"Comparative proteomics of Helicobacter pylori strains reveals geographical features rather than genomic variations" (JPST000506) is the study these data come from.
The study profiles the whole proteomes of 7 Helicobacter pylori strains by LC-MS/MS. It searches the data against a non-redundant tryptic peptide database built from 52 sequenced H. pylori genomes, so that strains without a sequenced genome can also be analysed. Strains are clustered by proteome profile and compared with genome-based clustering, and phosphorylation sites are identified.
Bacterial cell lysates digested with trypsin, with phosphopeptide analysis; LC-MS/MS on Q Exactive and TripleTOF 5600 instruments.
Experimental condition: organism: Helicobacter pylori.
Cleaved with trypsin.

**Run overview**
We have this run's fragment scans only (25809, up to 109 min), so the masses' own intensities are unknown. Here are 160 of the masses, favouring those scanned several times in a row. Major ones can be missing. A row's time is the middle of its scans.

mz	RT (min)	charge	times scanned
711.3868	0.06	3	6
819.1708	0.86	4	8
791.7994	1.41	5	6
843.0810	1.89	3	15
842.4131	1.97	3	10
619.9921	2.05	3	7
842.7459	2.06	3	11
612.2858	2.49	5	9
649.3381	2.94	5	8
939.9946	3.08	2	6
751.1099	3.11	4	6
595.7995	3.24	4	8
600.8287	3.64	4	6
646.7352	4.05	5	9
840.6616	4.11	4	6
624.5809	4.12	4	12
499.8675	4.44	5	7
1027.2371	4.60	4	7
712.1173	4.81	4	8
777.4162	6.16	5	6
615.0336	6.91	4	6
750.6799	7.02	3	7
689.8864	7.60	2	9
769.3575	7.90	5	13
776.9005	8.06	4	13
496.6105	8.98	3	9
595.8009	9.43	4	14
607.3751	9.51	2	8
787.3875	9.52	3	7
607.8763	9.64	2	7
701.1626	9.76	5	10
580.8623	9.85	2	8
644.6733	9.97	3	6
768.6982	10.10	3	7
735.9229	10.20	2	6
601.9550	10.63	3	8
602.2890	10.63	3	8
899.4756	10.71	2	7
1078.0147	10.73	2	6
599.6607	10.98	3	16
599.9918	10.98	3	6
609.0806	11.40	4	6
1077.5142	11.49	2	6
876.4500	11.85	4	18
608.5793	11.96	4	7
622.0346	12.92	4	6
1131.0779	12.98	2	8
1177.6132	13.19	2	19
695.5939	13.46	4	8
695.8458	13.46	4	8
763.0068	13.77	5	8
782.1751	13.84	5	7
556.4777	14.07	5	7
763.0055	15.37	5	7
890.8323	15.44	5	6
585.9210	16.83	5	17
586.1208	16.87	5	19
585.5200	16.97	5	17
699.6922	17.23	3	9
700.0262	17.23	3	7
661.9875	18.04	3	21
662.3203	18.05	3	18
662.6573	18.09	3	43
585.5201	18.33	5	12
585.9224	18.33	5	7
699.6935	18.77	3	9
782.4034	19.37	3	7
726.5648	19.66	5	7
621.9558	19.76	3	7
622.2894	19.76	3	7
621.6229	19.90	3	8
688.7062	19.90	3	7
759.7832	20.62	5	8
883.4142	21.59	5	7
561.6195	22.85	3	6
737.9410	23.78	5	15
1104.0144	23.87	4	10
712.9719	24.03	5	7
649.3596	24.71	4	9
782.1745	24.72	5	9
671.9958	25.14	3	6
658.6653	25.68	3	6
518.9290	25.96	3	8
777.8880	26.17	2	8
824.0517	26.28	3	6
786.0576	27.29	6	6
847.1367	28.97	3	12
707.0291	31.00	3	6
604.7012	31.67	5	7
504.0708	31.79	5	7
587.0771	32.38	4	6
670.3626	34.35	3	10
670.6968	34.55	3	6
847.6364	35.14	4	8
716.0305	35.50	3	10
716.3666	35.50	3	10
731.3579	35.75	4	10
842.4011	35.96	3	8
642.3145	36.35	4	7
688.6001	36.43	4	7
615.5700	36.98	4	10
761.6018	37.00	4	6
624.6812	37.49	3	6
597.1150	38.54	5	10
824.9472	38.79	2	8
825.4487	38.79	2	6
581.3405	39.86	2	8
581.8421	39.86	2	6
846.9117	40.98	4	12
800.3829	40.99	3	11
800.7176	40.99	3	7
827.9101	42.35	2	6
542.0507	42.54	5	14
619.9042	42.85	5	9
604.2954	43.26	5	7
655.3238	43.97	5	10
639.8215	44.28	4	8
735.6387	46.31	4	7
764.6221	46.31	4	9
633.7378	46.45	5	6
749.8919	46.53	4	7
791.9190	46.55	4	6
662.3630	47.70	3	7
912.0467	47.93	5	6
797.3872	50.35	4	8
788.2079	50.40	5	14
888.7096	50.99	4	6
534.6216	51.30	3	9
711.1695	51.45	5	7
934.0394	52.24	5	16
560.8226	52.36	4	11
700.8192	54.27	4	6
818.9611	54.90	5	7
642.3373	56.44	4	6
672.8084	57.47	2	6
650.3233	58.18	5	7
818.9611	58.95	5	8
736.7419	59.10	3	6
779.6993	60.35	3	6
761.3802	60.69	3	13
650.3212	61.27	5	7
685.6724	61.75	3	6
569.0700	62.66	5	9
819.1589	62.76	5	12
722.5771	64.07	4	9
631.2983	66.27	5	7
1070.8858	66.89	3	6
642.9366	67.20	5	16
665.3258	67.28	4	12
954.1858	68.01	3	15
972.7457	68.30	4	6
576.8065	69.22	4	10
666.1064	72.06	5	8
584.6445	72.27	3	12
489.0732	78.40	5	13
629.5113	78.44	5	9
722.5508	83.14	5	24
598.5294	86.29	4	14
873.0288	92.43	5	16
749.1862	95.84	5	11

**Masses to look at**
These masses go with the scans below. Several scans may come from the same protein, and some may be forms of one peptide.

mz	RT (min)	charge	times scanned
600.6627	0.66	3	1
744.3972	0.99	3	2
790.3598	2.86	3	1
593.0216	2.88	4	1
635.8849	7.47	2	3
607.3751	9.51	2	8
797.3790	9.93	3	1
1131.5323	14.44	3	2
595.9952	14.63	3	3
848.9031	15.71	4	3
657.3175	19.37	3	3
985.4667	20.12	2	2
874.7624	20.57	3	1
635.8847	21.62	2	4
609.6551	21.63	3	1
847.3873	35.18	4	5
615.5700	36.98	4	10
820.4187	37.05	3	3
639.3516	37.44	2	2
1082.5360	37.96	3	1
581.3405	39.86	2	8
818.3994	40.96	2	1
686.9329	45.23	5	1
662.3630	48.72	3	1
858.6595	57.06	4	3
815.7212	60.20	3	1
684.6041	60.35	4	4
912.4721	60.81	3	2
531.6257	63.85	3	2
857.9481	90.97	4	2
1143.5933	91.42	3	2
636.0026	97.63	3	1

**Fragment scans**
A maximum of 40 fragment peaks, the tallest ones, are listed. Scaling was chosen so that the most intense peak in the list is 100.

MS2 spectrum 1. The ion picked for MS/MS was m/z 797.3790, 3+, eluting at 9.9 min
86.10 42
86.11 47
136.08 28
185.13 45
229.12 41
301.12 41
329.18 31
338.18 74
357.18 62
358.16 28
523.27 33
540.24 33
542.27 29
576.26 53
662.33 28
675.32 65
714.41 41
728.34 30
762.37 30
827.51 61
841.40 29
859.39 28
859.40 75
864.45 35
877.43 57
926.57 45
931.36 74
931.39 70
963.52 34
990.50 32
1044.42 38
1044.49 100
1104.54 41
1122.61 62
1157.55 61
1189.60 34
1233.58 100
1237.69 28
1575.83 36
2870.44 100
Ion assignments: 86.10 = imm(L/I), 301.12 = b2, 329.18 = internal TIN, 338.18 = y2, 540.24 = y4, 576.26 = b4, 675.32 = b5, 859.40 = b7-H2O, 877.43 = b7, 931.39 = y7, 990.50 = b8, 1044.49 = y8, 1104.54 = b9, 1157.55 = y9, 1233.58 = b10
Candidates, best first:
* HYQFVTTINEILNNYSDYR (99%)
Source protein: histidine kinase (pfeS, A0A377RNE1)

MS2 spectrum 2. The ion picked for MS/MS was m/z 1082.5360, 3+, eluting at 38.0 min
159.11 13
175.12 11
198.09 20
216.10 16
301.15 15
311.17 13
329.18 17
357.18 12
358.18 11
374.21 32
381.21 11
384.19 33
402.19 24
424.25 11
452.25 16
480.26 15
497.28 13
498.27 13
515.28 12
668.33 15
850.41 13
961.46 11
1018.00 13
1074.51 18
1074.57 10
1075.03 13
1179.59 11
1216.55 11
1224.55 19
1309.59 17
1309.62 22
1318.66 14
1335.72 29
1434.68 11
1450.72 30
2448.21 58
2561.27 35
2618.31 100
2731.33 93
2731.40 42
Ion assignments: 159.11 = a2, 216.10 = internal NT, 301.15 = b3, 357.18 = y4-NH3, 374.21 = y4, 384.19 = b4-H2O, 402.19 = b4, 515.28 = b5, 1018.00 = y18 2+, 1074.57 = y10-H2O, 1179.59 = y11, 1309.62 = y24 2+, 1318.66 = y12-NH3, 1335.72 = y12, 1450.72 = y13, 2448.21 = y22, 2561.27 = y23, 2618.31 = y24, 2731.40 = y25
Candidates, best first:
* SVNTLLGLANDINQNLDDRSEIYIAEAGAR (45%)
* SVNTLLGIANDINQNLDDRSEIYIAEAGAR (45%)
Leucine and isoleucine cannot be told apart here.
Source protein: UDP-MurNac-pentapeptide presynthetase MurF (B0X41_08405, A0AB36K9H4)

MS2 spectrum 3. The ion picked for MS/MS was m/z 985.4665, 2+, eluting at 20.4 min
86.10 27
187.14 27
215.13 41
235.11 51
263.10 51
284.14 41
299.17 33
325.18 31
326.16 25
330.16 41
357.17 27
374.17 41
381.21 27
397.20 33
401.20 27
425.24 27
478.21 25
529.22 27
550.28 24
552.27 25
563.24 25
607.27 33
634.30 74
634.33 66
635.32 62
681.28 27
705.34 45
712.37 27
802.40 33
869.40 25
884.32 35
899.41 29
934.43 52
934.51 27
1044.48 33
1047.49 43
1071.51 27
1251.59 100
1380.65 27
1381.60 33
Ion assignments: 86.10 = imm(L/I), 187.14 = a2, 215.13 = b2, 374.17 = internal PFE, 425.24 = b4-H2O, 634.30 = y6, 705.34 = y7, 869.40 = y16-H2O 2+, 934.43 = y9, 1047.49 = y10, 1251.59 = y12, 1380.65 = y13
Candidates, best first:
* LTIDFEGFIDNAPFEGGK (90%)
Source protein: Trigger factor (tig, P56420)

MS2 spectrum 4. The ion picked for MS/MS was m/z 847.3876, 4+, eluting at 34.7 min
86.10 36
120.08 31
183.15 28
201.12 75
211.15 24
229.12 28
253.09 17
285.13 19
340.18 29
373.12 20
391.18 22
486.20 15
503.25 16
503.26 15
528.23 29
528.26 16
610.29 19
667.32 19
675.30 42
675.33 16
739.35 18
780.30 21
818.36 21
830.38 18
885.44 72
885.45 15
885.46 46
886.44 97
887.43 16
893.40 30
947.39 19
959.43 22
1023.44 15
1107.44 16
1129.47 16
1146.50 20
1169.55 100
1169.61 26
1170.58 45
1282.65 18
Ion assignments: nothing assigned
Candidates, best first: unidentified

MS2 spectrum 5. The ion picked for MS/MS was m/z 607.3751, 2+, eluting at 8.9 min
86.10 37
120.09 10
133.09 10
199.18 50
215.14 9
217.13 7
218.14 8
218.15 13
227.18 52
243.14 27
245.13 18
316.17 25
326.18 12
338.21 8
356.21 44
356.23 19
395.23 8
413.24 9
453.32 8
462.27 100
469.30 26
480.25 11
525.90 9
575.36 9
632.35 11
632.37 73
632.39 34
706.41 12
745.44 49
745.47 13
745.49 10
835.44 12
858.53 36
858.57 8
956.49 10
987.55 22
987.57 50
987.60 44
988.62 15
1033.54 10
Ion assignments: 199.18 = a2, 227.18 = b2, 338.21 = b3-H2O, 356.21 = b3, 413.24 = internal ELLG, 462.27 = y4, 469.30 = b4, 575.36 = y5, 632.37 = y6, 745.47 = y7, 858.53 = y8, 987.60 = y9
Candidates, best first:
* LLELLGLPFAK (99%)
Source protein: Large ribosomal subunit protein uL5 (rplE, P56033)

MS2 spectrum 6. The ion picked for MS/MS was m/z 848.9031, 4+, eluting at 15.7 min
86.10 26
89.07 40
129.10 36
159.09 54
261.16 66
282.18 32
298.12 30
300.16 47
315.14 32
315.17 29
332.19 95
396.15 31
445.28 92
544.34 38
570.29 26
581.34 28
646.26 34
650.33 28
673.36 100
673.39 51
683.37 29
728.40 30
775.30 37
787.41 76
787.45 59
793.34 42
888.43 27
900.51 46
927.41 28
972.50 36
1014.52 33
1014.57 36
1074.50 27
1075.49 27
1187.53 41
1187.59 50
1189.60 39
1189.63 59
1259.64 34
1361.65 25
Ion assignments: 86.10 = imm(L/I), 129.10 = y1-H2O, 159.09 = imm(W), 261.16 = y2, 282.18 = internal PLA, 300.16 = b3, 315.17 = y3-NH3, 332.19 = y3, 445.28 = y4, 544.34 = y5, 581.34 = internal PLAIW, 646.26 = b6, 673.39 = y6, 775.30 = b7-H2O, 900.51 = y8, 1014.57 = y9, 1074.50 = b10, 1187.59 = b11, 1259.64 = y11
Candidates, best first:
* GELC[Carbamidomethyl]GEFPLAIWQTGSGTQTNMNLNEVIANK (90%)
Source protein: Fumarate hydratase class II (fumC, Q9ZJQ9)

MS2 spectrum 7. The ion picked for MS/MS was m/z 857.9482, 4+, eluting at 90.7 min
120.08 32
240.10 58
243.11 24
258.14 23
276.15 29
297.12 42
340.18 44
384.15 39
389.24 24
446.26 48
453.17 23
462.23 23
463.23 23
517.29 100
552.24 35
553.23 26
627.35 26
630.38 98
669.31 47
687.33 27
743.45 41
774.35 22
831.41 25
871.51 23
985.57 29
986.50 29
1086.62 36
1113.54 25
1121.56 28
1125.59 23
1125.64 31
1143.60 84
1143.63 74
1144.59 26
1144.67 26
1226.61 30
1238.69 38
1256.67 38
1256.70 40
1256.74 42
Ion assignments: 120.08 = imm(F), 240.10 = b2-H2O, 243.11 = internal NQ, 258.14 = y2-H2O, 276.15 = y2, 297.12 = b3-H2O, 340.18 = internal EPL, 384.15 = b4-H2O, 389.24 = y3, 446.26 = y4, 630.38 = y6, 669.31 = b7-H2O, 687.33 = b7, 743.45 = y7, 871.51 = y16-NH3 2+, 985.57 = y9, 1086.62 = y10, 1125.64 = y11-H2O, 1143.60 = b21 2+, 1143.63 = y11, 1238.69 = y12-H2O, 1256.74 = y12
Candidates, best first:
* EQGSSVVLDSNISKEPLEFIIGTNQIIAGLEK (90%)
Source protein: a variant or close relative of FKBP-type peptidyl-prolyl cis-trans isomerase SlyD (slyD, O25748)

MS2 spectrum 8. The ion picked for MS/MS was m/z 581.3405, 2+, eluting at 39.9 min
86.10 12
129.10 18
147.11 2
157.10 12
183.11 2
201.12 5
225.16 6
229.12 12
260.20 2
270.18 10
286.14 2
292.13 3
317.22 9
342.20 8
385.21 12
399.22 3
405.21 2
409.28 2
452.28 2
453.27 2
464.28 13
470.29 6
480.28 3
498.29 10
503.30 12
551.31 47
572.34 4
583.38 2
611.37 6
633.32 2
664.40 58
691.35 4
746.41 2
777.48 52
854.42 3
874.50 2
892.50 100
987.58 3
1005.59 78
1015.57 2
Ion assignments: 129.10 = a2, 147.11 = y1, 157.10 = b2, 183.11 = internal LS-H2O, 201.12 = internal LS, 229.12 = internal LD, 260.20 = y2, 270.18 = b3, 292.13 = internal SFG, 317.22 = y3, 342.20 = internal LDL, 385.21 = b4, 405.21 = internal LSFG, 464.28 = y4, 470.29 = a5, 480.28 = b5-H2O, 498.29 = b5, 503.30 = y9 2+, 551.31 = y5, 572.34 = p-H2O 2+, 583.38 = a6, 611.37 = b6, 664.40 = y6, 777.48 = y7, 874.50 = y8-H2O, 892.50 = y8, 987.58 = y9-H2O, 1005.59 = y9, 1015.57 = b10
Candidates, best first:
* GVLDLLSFGLK (99%)
Source protein: Polyisoprenoid-binding protein (CV728_05855, A0A518YG59)

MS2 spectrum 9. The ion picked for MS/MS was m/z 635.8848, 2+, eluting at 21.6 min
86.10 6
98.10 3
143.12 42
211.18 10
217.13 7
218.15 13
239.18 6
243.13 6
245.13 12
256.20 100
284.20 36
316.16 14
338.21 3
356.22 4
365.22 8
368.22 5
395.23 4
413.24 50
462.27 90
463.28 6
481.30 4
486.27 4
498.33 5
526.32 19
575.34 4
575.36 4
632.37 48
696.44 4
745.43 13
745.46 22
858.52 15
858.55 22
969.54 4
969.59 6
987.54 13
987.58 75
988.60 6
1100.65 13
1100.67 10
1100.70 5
Against scan 5, this peptide measures about 57.02 Da heavier. Recurring here: scan 5's y4, y5, y6, y7, y8 and y9. Moved by the same mass: that scan's b2 to 284.20, b3 to 413.24, b4 to 526.32.
Ion assignments: 143.12 = a1, 217.13 = internal PF-CO, 218.15 = y2, 243.13 = internal LE, 245.13 = internal PF, 256.20 = a2, 284.20 = b2, 316.16 = internal PFA, 338.21 = internal LEL-H2O, 356.22 = internal LEL, 365.22 = y3, 395.23 = b3-H2O, 413.24 = b3, 462.27 = y4, 498.33 = a4, 526.32 = b4, 575.36 = y5, 632.37 = y6, 696.44 = b6, 745.46 = y7, 858.55 = y8, 969.59 = y9-H2O, 987.58 = y9, 1100.67 = y10
Candidates, best first:
* [Carbamidomethyl]-LLELLGLPFAK (85%)
Source protein: Large ribosomal subunit protein uL5 (rplE, P56033)

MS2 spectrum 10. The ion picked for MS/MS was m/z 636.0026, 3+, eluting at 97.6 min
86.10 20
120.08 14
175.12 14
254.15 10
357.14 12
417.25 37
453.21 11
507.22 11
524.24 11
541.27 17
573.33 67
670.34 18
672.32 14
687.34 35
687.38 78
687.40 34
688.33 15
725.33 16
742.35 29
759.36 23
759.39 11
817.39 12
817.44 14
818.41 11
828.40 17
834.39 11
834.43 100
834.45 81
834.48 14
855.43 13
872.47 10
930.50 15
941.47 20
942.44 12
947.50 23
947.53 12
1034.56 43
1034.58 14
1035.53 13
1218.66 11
Ion assignments: 120.08 = imm(F), 175.12 = y1, 417.25 = y3, 453.21 = b4-NH3, 524.24 = b5-NH3, 541.27 = b5, 573.33 = y5, 670.34 = b6-H2O, 687.38 = y6, 742.35 = b7-NH3, 759.39 = b7, 817.44 = y7-NH3, 834.45 = y7, 855.43 = b8-NH3, 872.47 = b8, 930.50 = y8-NH3, 941.47 = b9-H2O, 947.53 = y8, 1034.56 = y9, 1218.66 = y11
Candidates, best first:
* NNQLAFALSLFNGVLER (99%)
Source protein: a variant or close relative of Transcription antitermination protein NusB (nusB, O24853)

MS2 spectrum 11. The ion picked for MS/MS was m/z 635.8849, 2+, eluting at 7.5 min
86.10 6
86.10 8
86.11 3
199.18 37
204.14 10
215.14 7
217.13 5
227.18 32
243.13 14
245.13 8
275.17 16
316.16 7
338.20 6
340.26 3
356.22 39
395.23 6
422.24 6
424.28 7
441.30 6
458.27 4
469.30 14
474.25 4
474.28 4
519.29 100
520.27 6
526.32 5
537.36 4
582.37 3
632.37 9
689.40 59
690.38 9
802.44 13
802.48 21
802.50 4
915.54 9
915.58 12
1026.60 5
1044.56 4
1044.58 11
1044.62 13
Ion assignments: nothing assigned
Candidates, best first: unidentified

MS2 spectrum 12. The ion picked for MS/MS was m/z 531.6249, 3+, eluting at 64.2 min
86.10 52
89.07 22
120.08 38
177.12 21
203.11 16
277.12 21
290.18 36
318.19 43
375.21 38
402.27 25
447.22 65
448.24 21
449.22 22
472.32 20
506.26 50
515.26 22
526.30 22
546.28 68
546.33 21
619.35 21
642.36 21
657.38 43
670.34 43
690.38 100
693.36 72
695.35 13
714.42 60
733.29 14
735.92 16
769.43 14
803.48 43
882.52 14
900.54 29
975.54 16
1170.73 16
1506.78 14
Ion assignments: 120.08 = imm(F), 277.12 = internal FE, 290.18 = a2, 447.22 = b3, 506.26 = y4, 546.28 = b4, 619.35 = y5, 690.38 = y6, 693.36 = b5, 803.48 = y7, 882.52 = y8-H2O, 900.54 = y8
Candidates, best first:
* [Carbamidomethyl]-LFEVFPLALMVEK (70%)
Source protein: Fructose-1,6-bisphosphatase class 1 (fbp, A0A0L0Q431), if the peptide is right

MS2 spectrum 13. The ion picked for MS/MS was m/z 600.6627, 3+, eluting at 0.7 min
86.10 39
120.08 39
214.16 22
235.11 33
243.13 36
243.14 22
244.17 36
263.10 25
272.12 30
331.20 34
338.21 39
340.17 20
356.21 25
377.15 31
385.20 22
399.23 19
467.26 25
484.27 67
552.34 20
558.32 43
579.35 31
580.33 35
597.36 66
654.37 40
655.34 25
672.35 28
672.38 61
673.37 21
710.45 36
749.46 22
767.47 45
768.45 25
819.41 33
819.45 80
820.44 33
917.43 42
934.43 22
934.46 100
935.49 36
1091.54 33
Ion assignments: 214.16 = a2, 244.17 = y2, 331.20 = y3, 338.21 = b3-NH3, 377.15 = internal DFN, 467.26 = b4-NH3, 484.27 = b4, 558.32 = y5, 579.35 = b5-H2O, 580.33 = b5-NH3, 597.36 = b5, 654.37 = y6-H2O, 655.34 = y6-NH3, 672.38 = y6, 710.45 = b6, 749.46 = b7-H2O, 767.47 = b7, 819.45 = y7, 917.43 = y8-NH3, 934.46 = y8
Candidates, best first:
* QILELIGVDFNLNSPK (99%)
Source protein: DNA polymerase I (polA, P56105)

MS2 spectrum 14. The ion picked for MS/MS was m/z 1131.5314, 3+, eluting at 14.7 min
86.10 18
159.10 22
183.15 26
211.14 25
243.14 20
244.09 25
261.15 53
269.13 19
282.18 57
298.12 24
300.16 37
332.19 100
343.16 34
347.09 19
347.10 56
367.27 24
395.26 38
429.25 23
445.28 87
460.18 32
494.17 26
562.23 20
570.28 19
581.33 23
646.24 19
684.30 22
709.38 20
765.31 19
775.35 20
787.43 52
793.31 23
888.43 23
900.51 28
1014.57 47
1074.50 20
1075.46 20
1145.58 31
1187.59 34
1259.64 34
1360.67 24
Same neutral mass as scan 6, at another charge. Recurring here: scan 6's b10, b11, y2, y3, y4, y8, y9 and y11.
Ion assignments: 244.09 = internal NE, 261.15 = y2, 300.16 = b3, 332.19 = y3, 343.16 = internal NEV, 347.10 = internal C[Carbamidomethyl]GE, 395.26 = internal PLAI, 429.25 = internal FPLA, 445.28 = y4, 460.18 = b4, 494.17 = internal C[Carbamidomethyl]GEF, 646.24 = b6, 787.43 = y7, 793.31 = b7, 900.51 = y8, 1014.57 = y9, 1074.50 = b10, 1145.58 = y10, 1187.59 = b11, 1259.64 = y11, 1360.67 = y12
Candidates, best first:
* GELC[Carbamidomethyl]GEFPLAIWQTGSGTQTNMNLNEVIANK (99%)
Source protein: Fumarate hydratase class II (fumC, Q9ZJQ9)

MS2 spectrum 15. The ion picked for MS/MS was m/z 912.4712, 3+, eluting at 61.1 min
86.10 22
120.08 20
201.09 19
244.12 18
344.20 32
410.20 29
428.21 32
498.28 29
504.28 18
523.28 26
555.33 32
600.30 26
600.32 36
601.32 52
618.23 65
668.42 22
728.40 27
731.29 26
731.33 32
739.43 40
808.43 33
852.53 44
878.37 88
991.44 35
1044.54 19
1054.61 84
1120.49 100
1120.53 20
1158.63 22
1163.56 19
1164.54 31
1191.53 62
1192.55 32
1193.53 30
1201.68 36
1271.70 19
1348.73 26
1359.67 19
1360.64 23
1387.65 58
Ion assignments: 120.08 = imm(F), 555.33 = y5, 618.23 = b5, 668.42 = y6, 739.43 = y7, 852.53 = y8, 878.37 = b7, 991.44 = b8, 1054.61 = y10, 1120.53 = b9, 1191.53 = b10, 1201.68 = y11, 1348.73 = y12, 1387.65 = b12
Candidates, best first:
* REGC[Carbamidomethyl]DLFIEAPVFFTTIALGHTIK (90%)
Source protein: Chaperone protein DnaJ (dnaJ, A0A1Q2PQG5)

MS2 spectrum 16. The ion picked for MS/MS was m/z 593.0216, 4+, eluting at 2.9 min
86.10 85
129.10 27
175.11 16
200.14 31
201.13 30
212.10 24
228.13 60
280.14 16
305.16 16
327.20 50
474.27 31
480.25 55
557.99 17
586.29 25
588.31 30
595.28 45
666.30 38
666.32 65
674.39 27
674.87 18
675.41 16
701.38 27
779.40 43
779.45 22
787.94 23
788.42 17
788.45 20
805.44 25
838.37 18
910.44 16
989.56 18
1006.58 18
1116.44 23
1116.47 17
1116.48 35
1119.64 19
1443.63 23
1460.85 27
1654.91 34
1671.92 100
Ion assignments: 305.16 = y2-NH3, 480.25 = y4, 595.28 = y5, 666.32 = y6, 779.40 = y7, 910.44 = y8, 1116.48 = b9
Candidates, best first:
* VEMNHQVYDIETMLADSAFR (90%)
Source protein: Flagellar motor protein (BB413_06225, A0A024C633)

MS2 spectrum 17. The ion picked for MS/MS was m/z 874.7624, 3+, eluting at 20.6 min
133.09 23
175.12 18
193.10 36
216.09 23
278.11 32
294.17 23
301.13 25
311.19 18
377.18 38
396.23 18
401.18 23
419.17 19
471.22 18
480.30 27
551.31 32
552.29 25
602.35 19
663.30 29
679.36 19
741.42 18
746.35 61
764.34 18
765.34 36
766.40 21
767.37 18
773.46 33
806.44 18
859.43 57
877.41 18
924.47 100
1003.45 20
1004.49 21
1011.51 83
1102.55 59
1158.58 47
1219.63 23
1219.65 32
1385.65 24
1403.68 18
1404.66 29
Ion assignments: 193.10 = a1, 278.11 = b2, 377.18 = b3, 551.31 = y5, 663.30 = b6, 746.35 = b7-H2O, 766.40 = y7, 859.43 = b8-H2O, 924.47 = y9, 1004.49 = b10-NH3, 1011.51 = y10, 1102.55 = b11-H2O, 1158.58 = y11, 1219.63 = b12, 1385.65 = y14-H2O, 1403.68 = y14
Candidates, best first:
* [Carbamidomethyl]-YGVSAQTIGSVVSSAFSGTSQASVFK (40%)
Source protein: Efflux RND transporter permease subunit HefC (hefC, A0A7K1P0W8), if the peptide is right

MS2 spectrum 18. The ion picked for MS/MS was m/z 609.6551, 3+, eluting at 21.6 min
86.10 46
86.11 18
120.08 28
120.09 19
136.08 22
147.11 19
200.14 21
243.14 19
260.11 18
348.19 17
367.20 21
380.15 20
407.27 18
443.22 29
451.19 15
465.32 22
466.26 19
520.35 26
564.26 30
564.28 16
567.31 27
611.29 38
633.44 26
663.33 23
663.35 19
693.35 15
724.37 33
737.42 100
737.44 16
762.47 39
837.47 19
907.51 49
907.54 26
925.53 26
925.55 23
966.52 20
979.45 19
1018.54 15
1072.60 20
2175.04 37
Ion assignments: 120.08 = imm(F), 136.08 = imm(Y), 147.11 = y1, 200.14 = a2, 407.27 = y3, 443.22 = b4, 520.35 = y4, 633.44 = y5, 762.47 = y6, 907.54 = y7-H2O, 925.55 = y7, 1072.60 = y8
Candidates, best first:
* NLNTPTNFYELILFK (99%)
Source protein: MerR family transcriptional regulator (ECC12_01440, A0A0B2EBM6)

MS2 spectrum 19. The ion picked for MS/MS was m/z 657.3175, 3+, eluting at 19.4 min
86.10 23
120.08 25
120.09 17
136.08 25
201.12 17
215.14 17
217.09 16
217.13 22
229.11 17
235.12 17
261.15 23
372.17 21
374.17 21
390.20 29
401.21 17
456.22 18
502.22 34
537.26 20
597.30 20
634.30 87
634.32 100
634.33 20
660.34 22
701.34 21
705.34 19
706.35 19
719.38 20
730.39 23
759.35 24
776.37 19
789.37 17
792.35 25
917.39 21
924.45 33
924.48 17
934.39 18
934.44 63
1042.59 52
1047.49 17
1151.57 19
Same neutral mass as scan 3, in a different charge state. Shared peaks include that scan's b2, y7, y9 and y10.
Ion assignments: 86.10 = imm(L/I), 120.08 = imm(F), 215.14 = b2, 261.15 = y3, 374.17 = internal PFE, 390.20 = y4, 537.26 = y5, 634.32 = y6, 701.34 = b6-H2O, 705.34 = y7, 776.37 = b7, 917.39 = y9-NH3, 934.44 = y9, 1047.49 = y10, 1151.57 = b10
Candidates, best first:
* LTIDFEGFIDNAPFEGGK (99%)
Source protein: Trigger factor (tig, P56420)

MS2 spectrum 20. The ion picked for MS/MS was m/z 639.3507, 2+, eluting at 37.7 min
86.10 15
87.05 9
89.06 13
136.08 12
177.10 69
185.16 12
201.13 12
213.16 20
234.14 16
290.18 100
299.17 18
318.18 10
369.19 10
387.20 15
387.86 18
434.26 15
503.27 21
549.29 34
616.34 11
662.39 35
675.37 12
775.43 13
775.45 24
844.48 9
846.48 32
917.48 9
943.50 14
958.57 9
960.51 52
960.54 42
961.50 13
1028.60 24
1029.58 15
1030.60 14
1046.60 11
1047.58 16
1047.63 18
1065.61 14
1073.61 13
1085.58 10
Ion assignments: 86.10 = imm(L/I), 177.10 = a1, 234.14 = y2, 290.18 = a2, 299.17 = internal LNA, 318.18 = b2, 434.26 = y4, 503.27 = b4, 549.29 = y5, 616.34 = b5, 775.45 = y7, 846.48 = y8, 943.50 = y9-NH3, 960.54 = y9, 1073.61 = y10
Candidates, best first:
* [Carbamidomethyl]-FLNAILDSLSK (80%)
Source protein: Transcription antitermination protein NusB (nusB, O24853), if the peptide is right

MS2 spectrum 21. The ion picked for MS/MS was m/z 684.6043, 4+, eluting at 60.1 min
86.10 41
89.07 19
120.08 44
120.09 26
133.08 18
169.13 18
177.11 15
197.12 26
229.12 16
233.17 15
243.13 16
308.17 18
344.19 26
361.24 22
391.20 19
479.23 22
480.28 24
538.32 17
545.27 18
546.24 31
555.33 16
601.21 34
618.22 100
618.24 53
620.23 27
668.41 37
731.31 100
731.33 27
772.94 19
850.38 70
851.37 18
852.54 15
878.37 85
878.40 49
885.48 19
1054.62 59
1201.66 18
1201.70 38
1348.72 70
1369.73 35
The same neutral mass as scan 15, at another charge. Recurring here: that scan's b5, b7, y5, y6, y8, y10 and y11.
Ion assignments: 120.08 = imm(F), 361.24 = y3, 555.33 = y5, 601.21 = b5-NH3, 618.24 = b5, 668.41 = y6, 731.31 = b6, 772.94 = y14 2+, 852.54 = y8, 878.37 = b7, 1054.62 = y10, 1201.70 = y11
Candidates, best first:
* REGC[Carbamidomethyl]DLFIEAPVFFTTIALGHTIK (90%)
Source protein: Chaperone protein DnaJ (dnaJ, A0A1Q2PQG5)

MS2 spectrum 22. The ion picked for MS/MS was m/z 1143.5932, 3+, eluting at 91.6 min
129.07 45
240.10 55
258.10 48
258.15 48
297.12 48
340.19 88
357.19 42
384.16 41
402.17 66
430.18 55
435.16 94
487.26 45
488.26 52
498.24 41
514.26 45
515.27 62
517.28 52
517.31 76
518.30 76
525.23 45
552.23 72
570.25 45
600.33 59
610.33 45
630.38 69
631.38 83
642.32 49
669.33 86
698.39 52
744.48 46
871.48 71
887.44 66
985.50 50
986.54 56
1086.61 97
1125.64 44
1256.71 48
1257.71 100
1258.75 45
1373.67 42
The same neutral mass as scan 7, in a different charge state. Shared peaks include that scan's y6, y10 and y12.
Ion assignments: 240.10 = b2-H2O, 258.10 = b2, 258.15 = y2-H2O, 297.12 = b3-H2O, 402.17 = b4, 487.26 = internal PLEF, 517.31 = y5, 570.25 = b6-H2O, 630.38 = y6, 669.33 = b7-H2O, 871.48 = y16-NH3 2+, 1086.61 = y10, 1125.64 = y11-H2O, 1256.71 = y12, 1257.71 = y23 2+
Candidates, best first:
* EQGSSVVLDSNISKEPLEFIIGTNQIIAGLEK (60%)
Source protein: a variant or close relative of FKBP-type peptidyl-prolyl cis-trans isomerase SlyD (slyD, O25748), if the peptide is right

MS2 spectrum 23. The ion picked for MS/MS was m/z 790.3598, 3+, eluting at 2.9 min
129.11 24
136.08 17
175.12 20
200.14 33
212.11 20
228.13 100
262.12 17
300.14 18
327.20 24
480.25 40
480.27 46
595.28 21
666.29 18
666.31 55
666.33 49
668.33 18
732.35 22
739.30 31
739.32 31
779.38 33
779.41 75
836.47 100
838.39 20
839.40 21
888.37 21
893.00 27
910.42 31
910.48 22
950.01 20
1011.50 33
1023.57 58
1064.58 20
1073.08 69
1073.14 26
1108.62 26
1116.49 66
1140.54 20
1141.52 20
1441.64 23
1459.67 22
The same neutral mass as scan 16, in a different charge state and at about the same time. Shared peaks include that scan's b9, y4, y5, y6 and y7.
Ion assignments: 136.08 = imm(Y), 175.12 = y1, 480.25 = y4, 595.28 = y5, 666.31 = y6, 739.32 = b6, 779.41 = y7, 838.39 = b7, 839.40 = b7 13C, 1011.50 = y9, 1116.49 = b9, 1140.54 = y10, 1441.64 = b12-H2O, 1459.67 = b12
Candidates, best first:
* VEMNHQVYDIETMLADSAFR (99%)
Source protein: Flagellar motor protein (BB413_06225, A0A024C633)

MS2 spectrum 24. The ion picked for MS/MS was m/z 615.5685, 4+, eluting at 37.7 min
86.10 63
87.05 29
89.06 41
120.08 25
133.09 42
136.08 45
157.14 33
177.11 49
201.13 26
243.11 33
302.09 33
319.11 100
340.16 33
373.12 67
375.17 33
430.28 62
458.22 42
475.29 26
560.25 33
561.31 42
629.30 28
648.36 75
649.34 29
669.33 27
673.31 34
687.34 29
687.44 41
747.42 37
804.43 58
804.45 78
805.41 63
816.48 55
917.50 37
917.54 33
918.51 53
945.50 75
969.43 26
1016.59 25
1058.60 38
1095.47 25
Ion assignments: 86.10 = imm(L/I), 87.05 = imm(N), 136.08 = imm(Y), 375.17 = internal GVSM, 430.28 = y4, 458.22 = b5, 560.25 = internal PNYAN, 561.31 = y5, 648.36 = y6, 669.33 = b7, 747.42 = y7, 804.43 = y8, 917.54 = y9, 1016.59 = y10
Candidates, best first:
* ALDGTPNYANLGANAVLGVSMALAR (90%)
Source protein: Enolase (eno, P48285)

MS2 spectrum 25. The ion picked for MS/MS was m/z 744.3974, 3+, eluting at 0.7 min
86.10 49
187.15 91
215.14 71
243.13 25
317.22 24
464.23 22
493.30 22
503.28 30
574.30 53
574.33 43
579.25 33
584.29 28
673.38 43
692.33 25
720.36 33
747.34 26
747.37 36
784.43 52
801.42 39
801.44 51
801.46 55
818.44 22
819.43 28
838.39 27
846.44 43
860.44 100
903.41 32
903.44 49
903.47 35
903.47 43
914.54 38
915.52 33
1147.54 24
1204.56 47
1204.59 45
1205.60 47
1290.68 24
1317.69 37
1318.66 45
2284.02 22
Ion assignments: 317.22 = y3, 503.28 = y5, 574.30 = b10 2+, 574.33 = y6, 584.29 = b5, 673.38 = y7, 747.37 = b6, 784.43 = y8-NH3, 801.44 = y8, 846.44 = b7, 903.44 = b8, 914.54 = y9, 1204.59 = b11, 1205.60 = b11 13C, 1317.69 = b12
Candidates, best first:
* RLGPC[Carbamidomethyl]YVGPFGLLQVAADGIK (99%)
Source protein: NADH-quinone oxidoreductase subunit H (nuoH, O25857)

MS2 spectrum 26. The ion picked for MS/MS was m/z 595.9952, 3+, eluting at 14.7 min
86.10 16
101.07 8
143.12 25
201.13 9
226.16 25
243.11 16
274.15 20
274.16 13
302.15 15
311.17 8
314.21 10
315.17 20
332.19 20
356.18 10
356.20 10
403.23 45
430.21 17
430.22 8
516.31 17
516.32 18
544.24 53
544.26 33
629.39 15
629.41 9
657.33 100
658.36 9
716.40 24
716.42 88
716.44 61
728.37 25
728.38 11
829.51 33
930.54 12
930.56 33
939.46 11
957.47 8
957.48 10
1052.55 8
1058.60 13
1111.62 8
Ion assignments: 143.12 = a1, 243.11 = internal QN, 274.15 = a2, 302.15 = b2, 332.19 = y3, 403.23 = y4, 430.21 = b3, 516.32 = y5, 544.26 = b4, 629.39 = y6, 657.33 = b5, 716.44 = y7, 728.38 = b6, 829.51 = y8, 930.56 = y9, 939.46 = b8-H2O, 957.48 = b8, 1052.55 = b9-H2O, 1058.60 = y10
Candidates, best first:
* [Carbamidomethyl]-IMQNIAQTISLIAGQK (75%)
Source protein: Large ribosomal subunit protein uL5 (rplE, P56033), if the peptide is right

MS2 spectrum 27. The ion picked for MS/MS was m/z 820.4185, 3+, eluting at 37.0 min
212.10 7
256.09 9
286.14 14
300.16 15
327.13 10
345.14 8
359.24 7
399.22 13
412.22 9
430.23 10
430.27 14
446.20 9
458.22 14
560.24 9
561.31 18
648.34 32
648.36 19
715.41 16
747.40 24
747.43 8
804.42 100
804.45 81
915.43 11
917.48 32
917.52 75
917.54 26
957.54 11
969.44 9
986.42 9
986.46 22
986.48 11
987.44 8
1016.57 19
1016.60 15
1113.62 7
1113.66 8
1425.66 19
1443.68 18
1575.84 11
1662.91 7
Same neutral mass as scan 24, at another charge. The peaks in common include scan 24's b5, y4, y5, y6, y7, y8, y9 and y10.
Ion assignments: 212.10 = internal PN, 300.16 = b3, 359.24 = y3, 430.23 = a5, 430.27 = y4, 458.22 = b5, 560.24 = internal PNYAN, 561.31 = y5, 648.34 = y6, 747.43 = y7, 804.45 = y8, 917.52 = y9, 1016.60 = y10, 1425.66 = b15-H2O, 1443.68 = b15
Candidates, best first:
* ALDGTPNYANLGANAVLGVSMALAR (90%)
Source protein: Enolase (eno, P48285)

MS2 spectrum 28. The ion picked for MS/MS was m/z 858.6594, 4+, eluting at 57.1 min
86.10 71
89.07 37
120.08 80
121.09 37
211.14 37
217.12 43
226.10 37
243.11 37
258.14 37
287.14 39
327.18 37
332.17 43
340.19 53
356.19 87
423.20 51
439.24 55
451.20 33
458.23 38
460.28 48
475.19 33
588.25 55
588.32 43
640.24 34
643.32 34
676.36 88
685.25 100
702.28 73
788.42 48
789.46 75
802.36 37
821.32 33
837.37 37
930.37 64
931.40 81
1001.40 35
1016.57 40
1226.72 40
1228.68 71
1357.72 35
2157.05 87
Ion assignments: 120.08 = imm(F), 243.11 = b2, 258.14 = y2-H2O, 356.19 = b3, 439.24 = b4-H2O, 460.28 = y4, 1016.57 = y9, 1226.72 = y11
Candidates, best first:
* NQLTSVGDEGGFAPNFNNN[Deamidated]VEPLEVISQAIEK (15%)
* NQLTSVGDEGGFAPNFNN[Deamidated]NVEPLEVISQAIEK (15%)
* NQLTSVGDEGGFAPNFN[Deamidated]NNVEPLEVISQAIEK (15%)
* NQLTSVGDEGGFAPN[Deamidated]FNNNVEPLEVISQAIEK (10%)
The peaks do not settle the modification site.
Source protein: a variant or close relative of Enolase (eno, P48285), if the peptide is right

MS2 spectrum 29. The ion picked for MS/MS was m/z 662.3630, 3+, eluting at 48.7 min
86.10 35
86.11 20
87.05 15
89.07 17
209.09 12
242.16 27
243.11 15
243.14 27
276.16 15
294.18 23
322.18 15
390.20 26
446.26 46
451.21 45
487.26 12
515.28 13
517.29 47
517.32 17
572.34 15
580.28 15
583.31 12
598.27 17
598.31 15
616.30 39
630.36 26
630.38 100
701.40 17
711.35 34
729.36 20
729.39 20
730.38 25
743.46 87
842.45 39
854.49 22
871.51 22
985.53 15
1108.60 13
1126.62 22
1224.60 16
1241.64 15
Relative to scan 7, the neutral mass is about 1443.70 Da lighter. Recurring here: scan 7's y2, y4, y6 and y7.
Ion assignments: 86.10 = imm(L/I), 209.09 = b2-H2O, 243.11 = internal NQ, 276.16 = y2, 322.18 = b3-H2O, 446.26 = y4, 451.21 = b4-H2O, 517.29 = y5, 598.27 = b5-H2O, 616.30 = b5, 630.38 = y6, 711.35 = b6-H2O, 729.39 = b6, 743.46 = y7, 842.45 = b7, 854.49 = y8-NH3, 871.51 = y8, 1126.62 = y11-NH3, 1224.60 = b11-H2O
Candidates, best first:
* EPLEFIIGTNQIIAGLEK (99%)
Source protein: FKBP-type peptidyl-prolyl cis-trans isomerase SlyD (slyD, O25748)

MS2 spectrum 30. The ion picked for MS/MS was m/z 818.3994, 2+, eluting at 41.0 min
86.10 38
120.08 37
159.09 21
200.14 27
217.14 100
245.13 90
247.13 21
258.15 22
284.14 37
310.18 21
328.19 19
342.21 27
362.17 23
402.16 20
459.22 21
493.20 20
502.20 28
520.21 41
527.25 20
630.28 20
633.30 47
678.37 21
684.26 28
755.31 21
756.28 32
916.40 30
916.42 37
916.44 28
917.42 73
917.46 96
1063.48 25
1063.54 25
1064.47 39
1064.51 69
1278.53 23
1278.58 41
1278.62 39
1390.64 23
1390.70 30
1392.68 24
Ion assignments: nothing assigned
Candidates, best first: unidentified

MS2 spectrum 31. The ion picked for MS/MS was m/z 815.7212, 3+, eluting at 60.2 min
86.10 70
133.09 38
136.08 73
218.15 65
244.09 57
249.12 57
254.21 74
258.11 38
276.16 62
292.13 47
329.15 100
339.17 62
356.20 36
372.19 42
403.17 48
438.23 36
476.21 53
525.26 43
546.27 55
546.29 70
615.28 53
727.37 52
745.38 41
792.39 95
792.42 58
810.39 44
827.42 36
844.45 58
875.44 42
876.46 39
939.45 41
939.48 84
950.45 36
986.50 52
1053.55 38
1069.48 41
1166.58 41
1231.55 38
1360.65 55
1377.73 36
Ion assignments: 218.15 = y2, 249.12 = a2, 329.15 = internal VND, 372.19 = b3-H2O, 476.21 = internal FVND, 546.29 = y5, 615.28 = b5-NH3, 727.37 = b6-H2O, 745.38 = b6, 792.42 = y7, 827.42 = b7-NH3, 844.45 = b7, 939.45 = y8, 1166.58 = y10-CH4SO, 1360.65 = b11-H2O
Candidates, best first:
* EFLQNLVNEQYQM[Oxidation]FVNDVAK (90%)
Source protein: Endopeptidase IV (B0X69_07455, A0A4Y4WRM8)

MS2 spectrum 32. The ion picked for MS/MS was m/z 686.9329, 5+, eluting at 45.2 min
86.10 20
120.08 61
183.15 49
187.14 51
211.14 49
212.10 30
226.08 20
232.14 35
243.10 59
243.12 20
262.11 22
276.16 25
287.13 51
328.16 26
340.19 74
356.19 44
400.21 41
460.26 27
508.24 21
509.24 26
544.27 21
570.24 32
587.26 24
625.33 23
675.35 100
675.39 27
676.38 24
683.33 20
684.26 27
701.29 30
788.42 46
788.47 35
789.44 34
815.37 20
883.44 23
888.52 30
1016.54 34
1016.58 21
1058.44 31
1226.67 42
Ion assignments: 86.10 = imm(L/I), 120.08 = imm(F), 226.08 = b2-NH3, 243.10 = b2, 276.16 = y2, 287.13 = internal SQA, 328.16 = internal NNV, 340.19 = internal EPL, 356.19 = b3, 544.27 = b5, 625.33 = b6-H2O, 683.33 = p-H2O 5+
Candidates, best first:
* NQLTSVGDEGGFAPNFNNNVEPLEVISQAIEK (60%)
Source protein: a variant or close relative of Enolase (eno, P48285), if the peptide is right

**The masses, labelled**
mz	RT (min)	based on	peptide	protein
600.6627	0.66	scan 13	QILELIGVDFNLNSPK	polA
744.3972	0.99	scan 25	RLGPC[Carbamidomethyl]YVGPFGLLQVAADGIK	nuoH
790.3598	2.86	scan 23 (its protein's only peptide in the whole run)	VEMNHQVYDIETMLADSAFR	Flagellar motor protein (A0A024C633) (rests on one peptide)
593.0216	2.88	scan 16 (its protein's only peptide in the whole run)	VEMNHQVYDIETMLADSAFR	Flagellar motor protein (A0A024C633) (rests on one peptide)
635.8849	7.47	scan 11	unknown	-
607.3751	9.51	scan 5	LLELLGLPFAK	rplE
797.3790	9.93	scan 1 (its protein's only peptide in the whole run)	HYQFVTTINEILNNYSDYR	pfeS (rests on one peptide)
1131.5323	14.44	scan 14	GELC[Carbamidomethyl]GEFPLAIWQTGSGTQTNMNLNEVIANK	fumC
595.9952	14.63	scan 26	[Carbamidomethyl]-IMQNIAQTISLIAGQK (uncertain)	rplE, if the peptide is right
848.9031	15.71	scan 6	GELC[Carbamidomethyl]GEFPLAIWQTGSGTQTNMNLNEVIANK	fumC
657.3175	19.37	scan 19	LTIDFEGFIDNAPFEGGK	tig
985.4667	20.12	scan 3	LTIDFEGFIDNAPFEGGK	tig
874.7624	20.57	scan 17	[Carbamidomethyl]-YGVSAQTIGSVVSSAFSGTSQASVFK (only a guess)	hefC, if the peptide is right
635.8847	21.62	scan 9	[Carbamidomethyl]-LLELLGLPFAK	rplE
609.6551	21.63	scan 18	NLNTPTNFYELILFK	MerR family transcriptional regulator (A0A0B2EBM6)
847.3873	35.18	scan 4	unknown	-
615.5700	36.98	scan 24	ALDGTPNYANLGANAVLGVSMALAR	eno
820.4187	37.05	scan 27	ALDGTPNYANLGANAVLGVSMALAR	eno
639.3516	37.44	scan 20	[Carbamidomethyl]-FLNAILDSLSK (uncertain)	nusB, if the peptide is right
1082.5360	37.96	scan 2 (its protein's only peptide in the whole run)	SVNTLLGLANDINQNLDDRSEIYIAEAGAR (I or L uncertain)	UDP-MurNac-pentapeptide presynthetase MurF (A0AB36K9H4) (rests on one peptide)
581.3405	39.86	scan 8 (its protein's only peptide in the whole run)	GVLDLLSFGLK	Polyisoprenoid-binding protein (A0A518YG59) (rests on one peptide)
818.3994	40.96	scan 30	unknown	-
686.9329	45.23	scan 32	NQLTSVGDEGGFAPNFNNNVEPLEVISQAIEK (uncertain)	a variant or close relative of eno, if the peptide is right
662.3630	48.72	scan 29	EPLEFIIGTNQIIAGLEK	slyD
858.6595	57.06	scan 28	NQLTSVGDEGGFAPNFNNN[Deamidated]VEPLEVISQAIEK (only a guess)	a variant or close relative of eno, if the peptide is right
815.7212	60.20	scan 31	EFLQNLVNEQYQM[Oxidation]FVNDVAK	Endopeptidase IV (A0A4Y4WRM8)
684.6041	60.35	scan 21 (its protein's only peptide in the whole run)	REGC[Carbamidomethyl]DLFIEAPVFFTTIALGHTIK	dnaJ (rests on one peptide)
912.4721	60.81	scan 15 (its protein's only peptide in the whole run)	REGC[Carbamidomethyl]DLFIEAPVFFTTIALGHTIK	dnaJ (rests on one peptide)
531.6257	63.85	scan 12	[Carbamidomethyl]-LFEVFPLALMVEK (uncertain)	fbp, if the peptide is right
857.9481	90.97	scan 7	EQGSSVVLDSNISKEPLEFIIGTNQIIAGLEK	a variant or close relative of slyD
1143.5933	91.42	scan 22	EQGSSVVLDSNISKEPLEFIIGTNQIIAGLEK (uncertain)	a variant or close relative of slyD, if the peptide is right
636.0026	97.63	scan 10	NNQLAFALSLFNGVLER	a variant or close relative of nusB

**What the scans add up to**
- Scans 7 and 29: 2 peptides of FKBP-type peptidyl-prolyl cis-trans isomerase SlyD (slyD, O25748) or of its close relatives. Scan 22 may belong here too.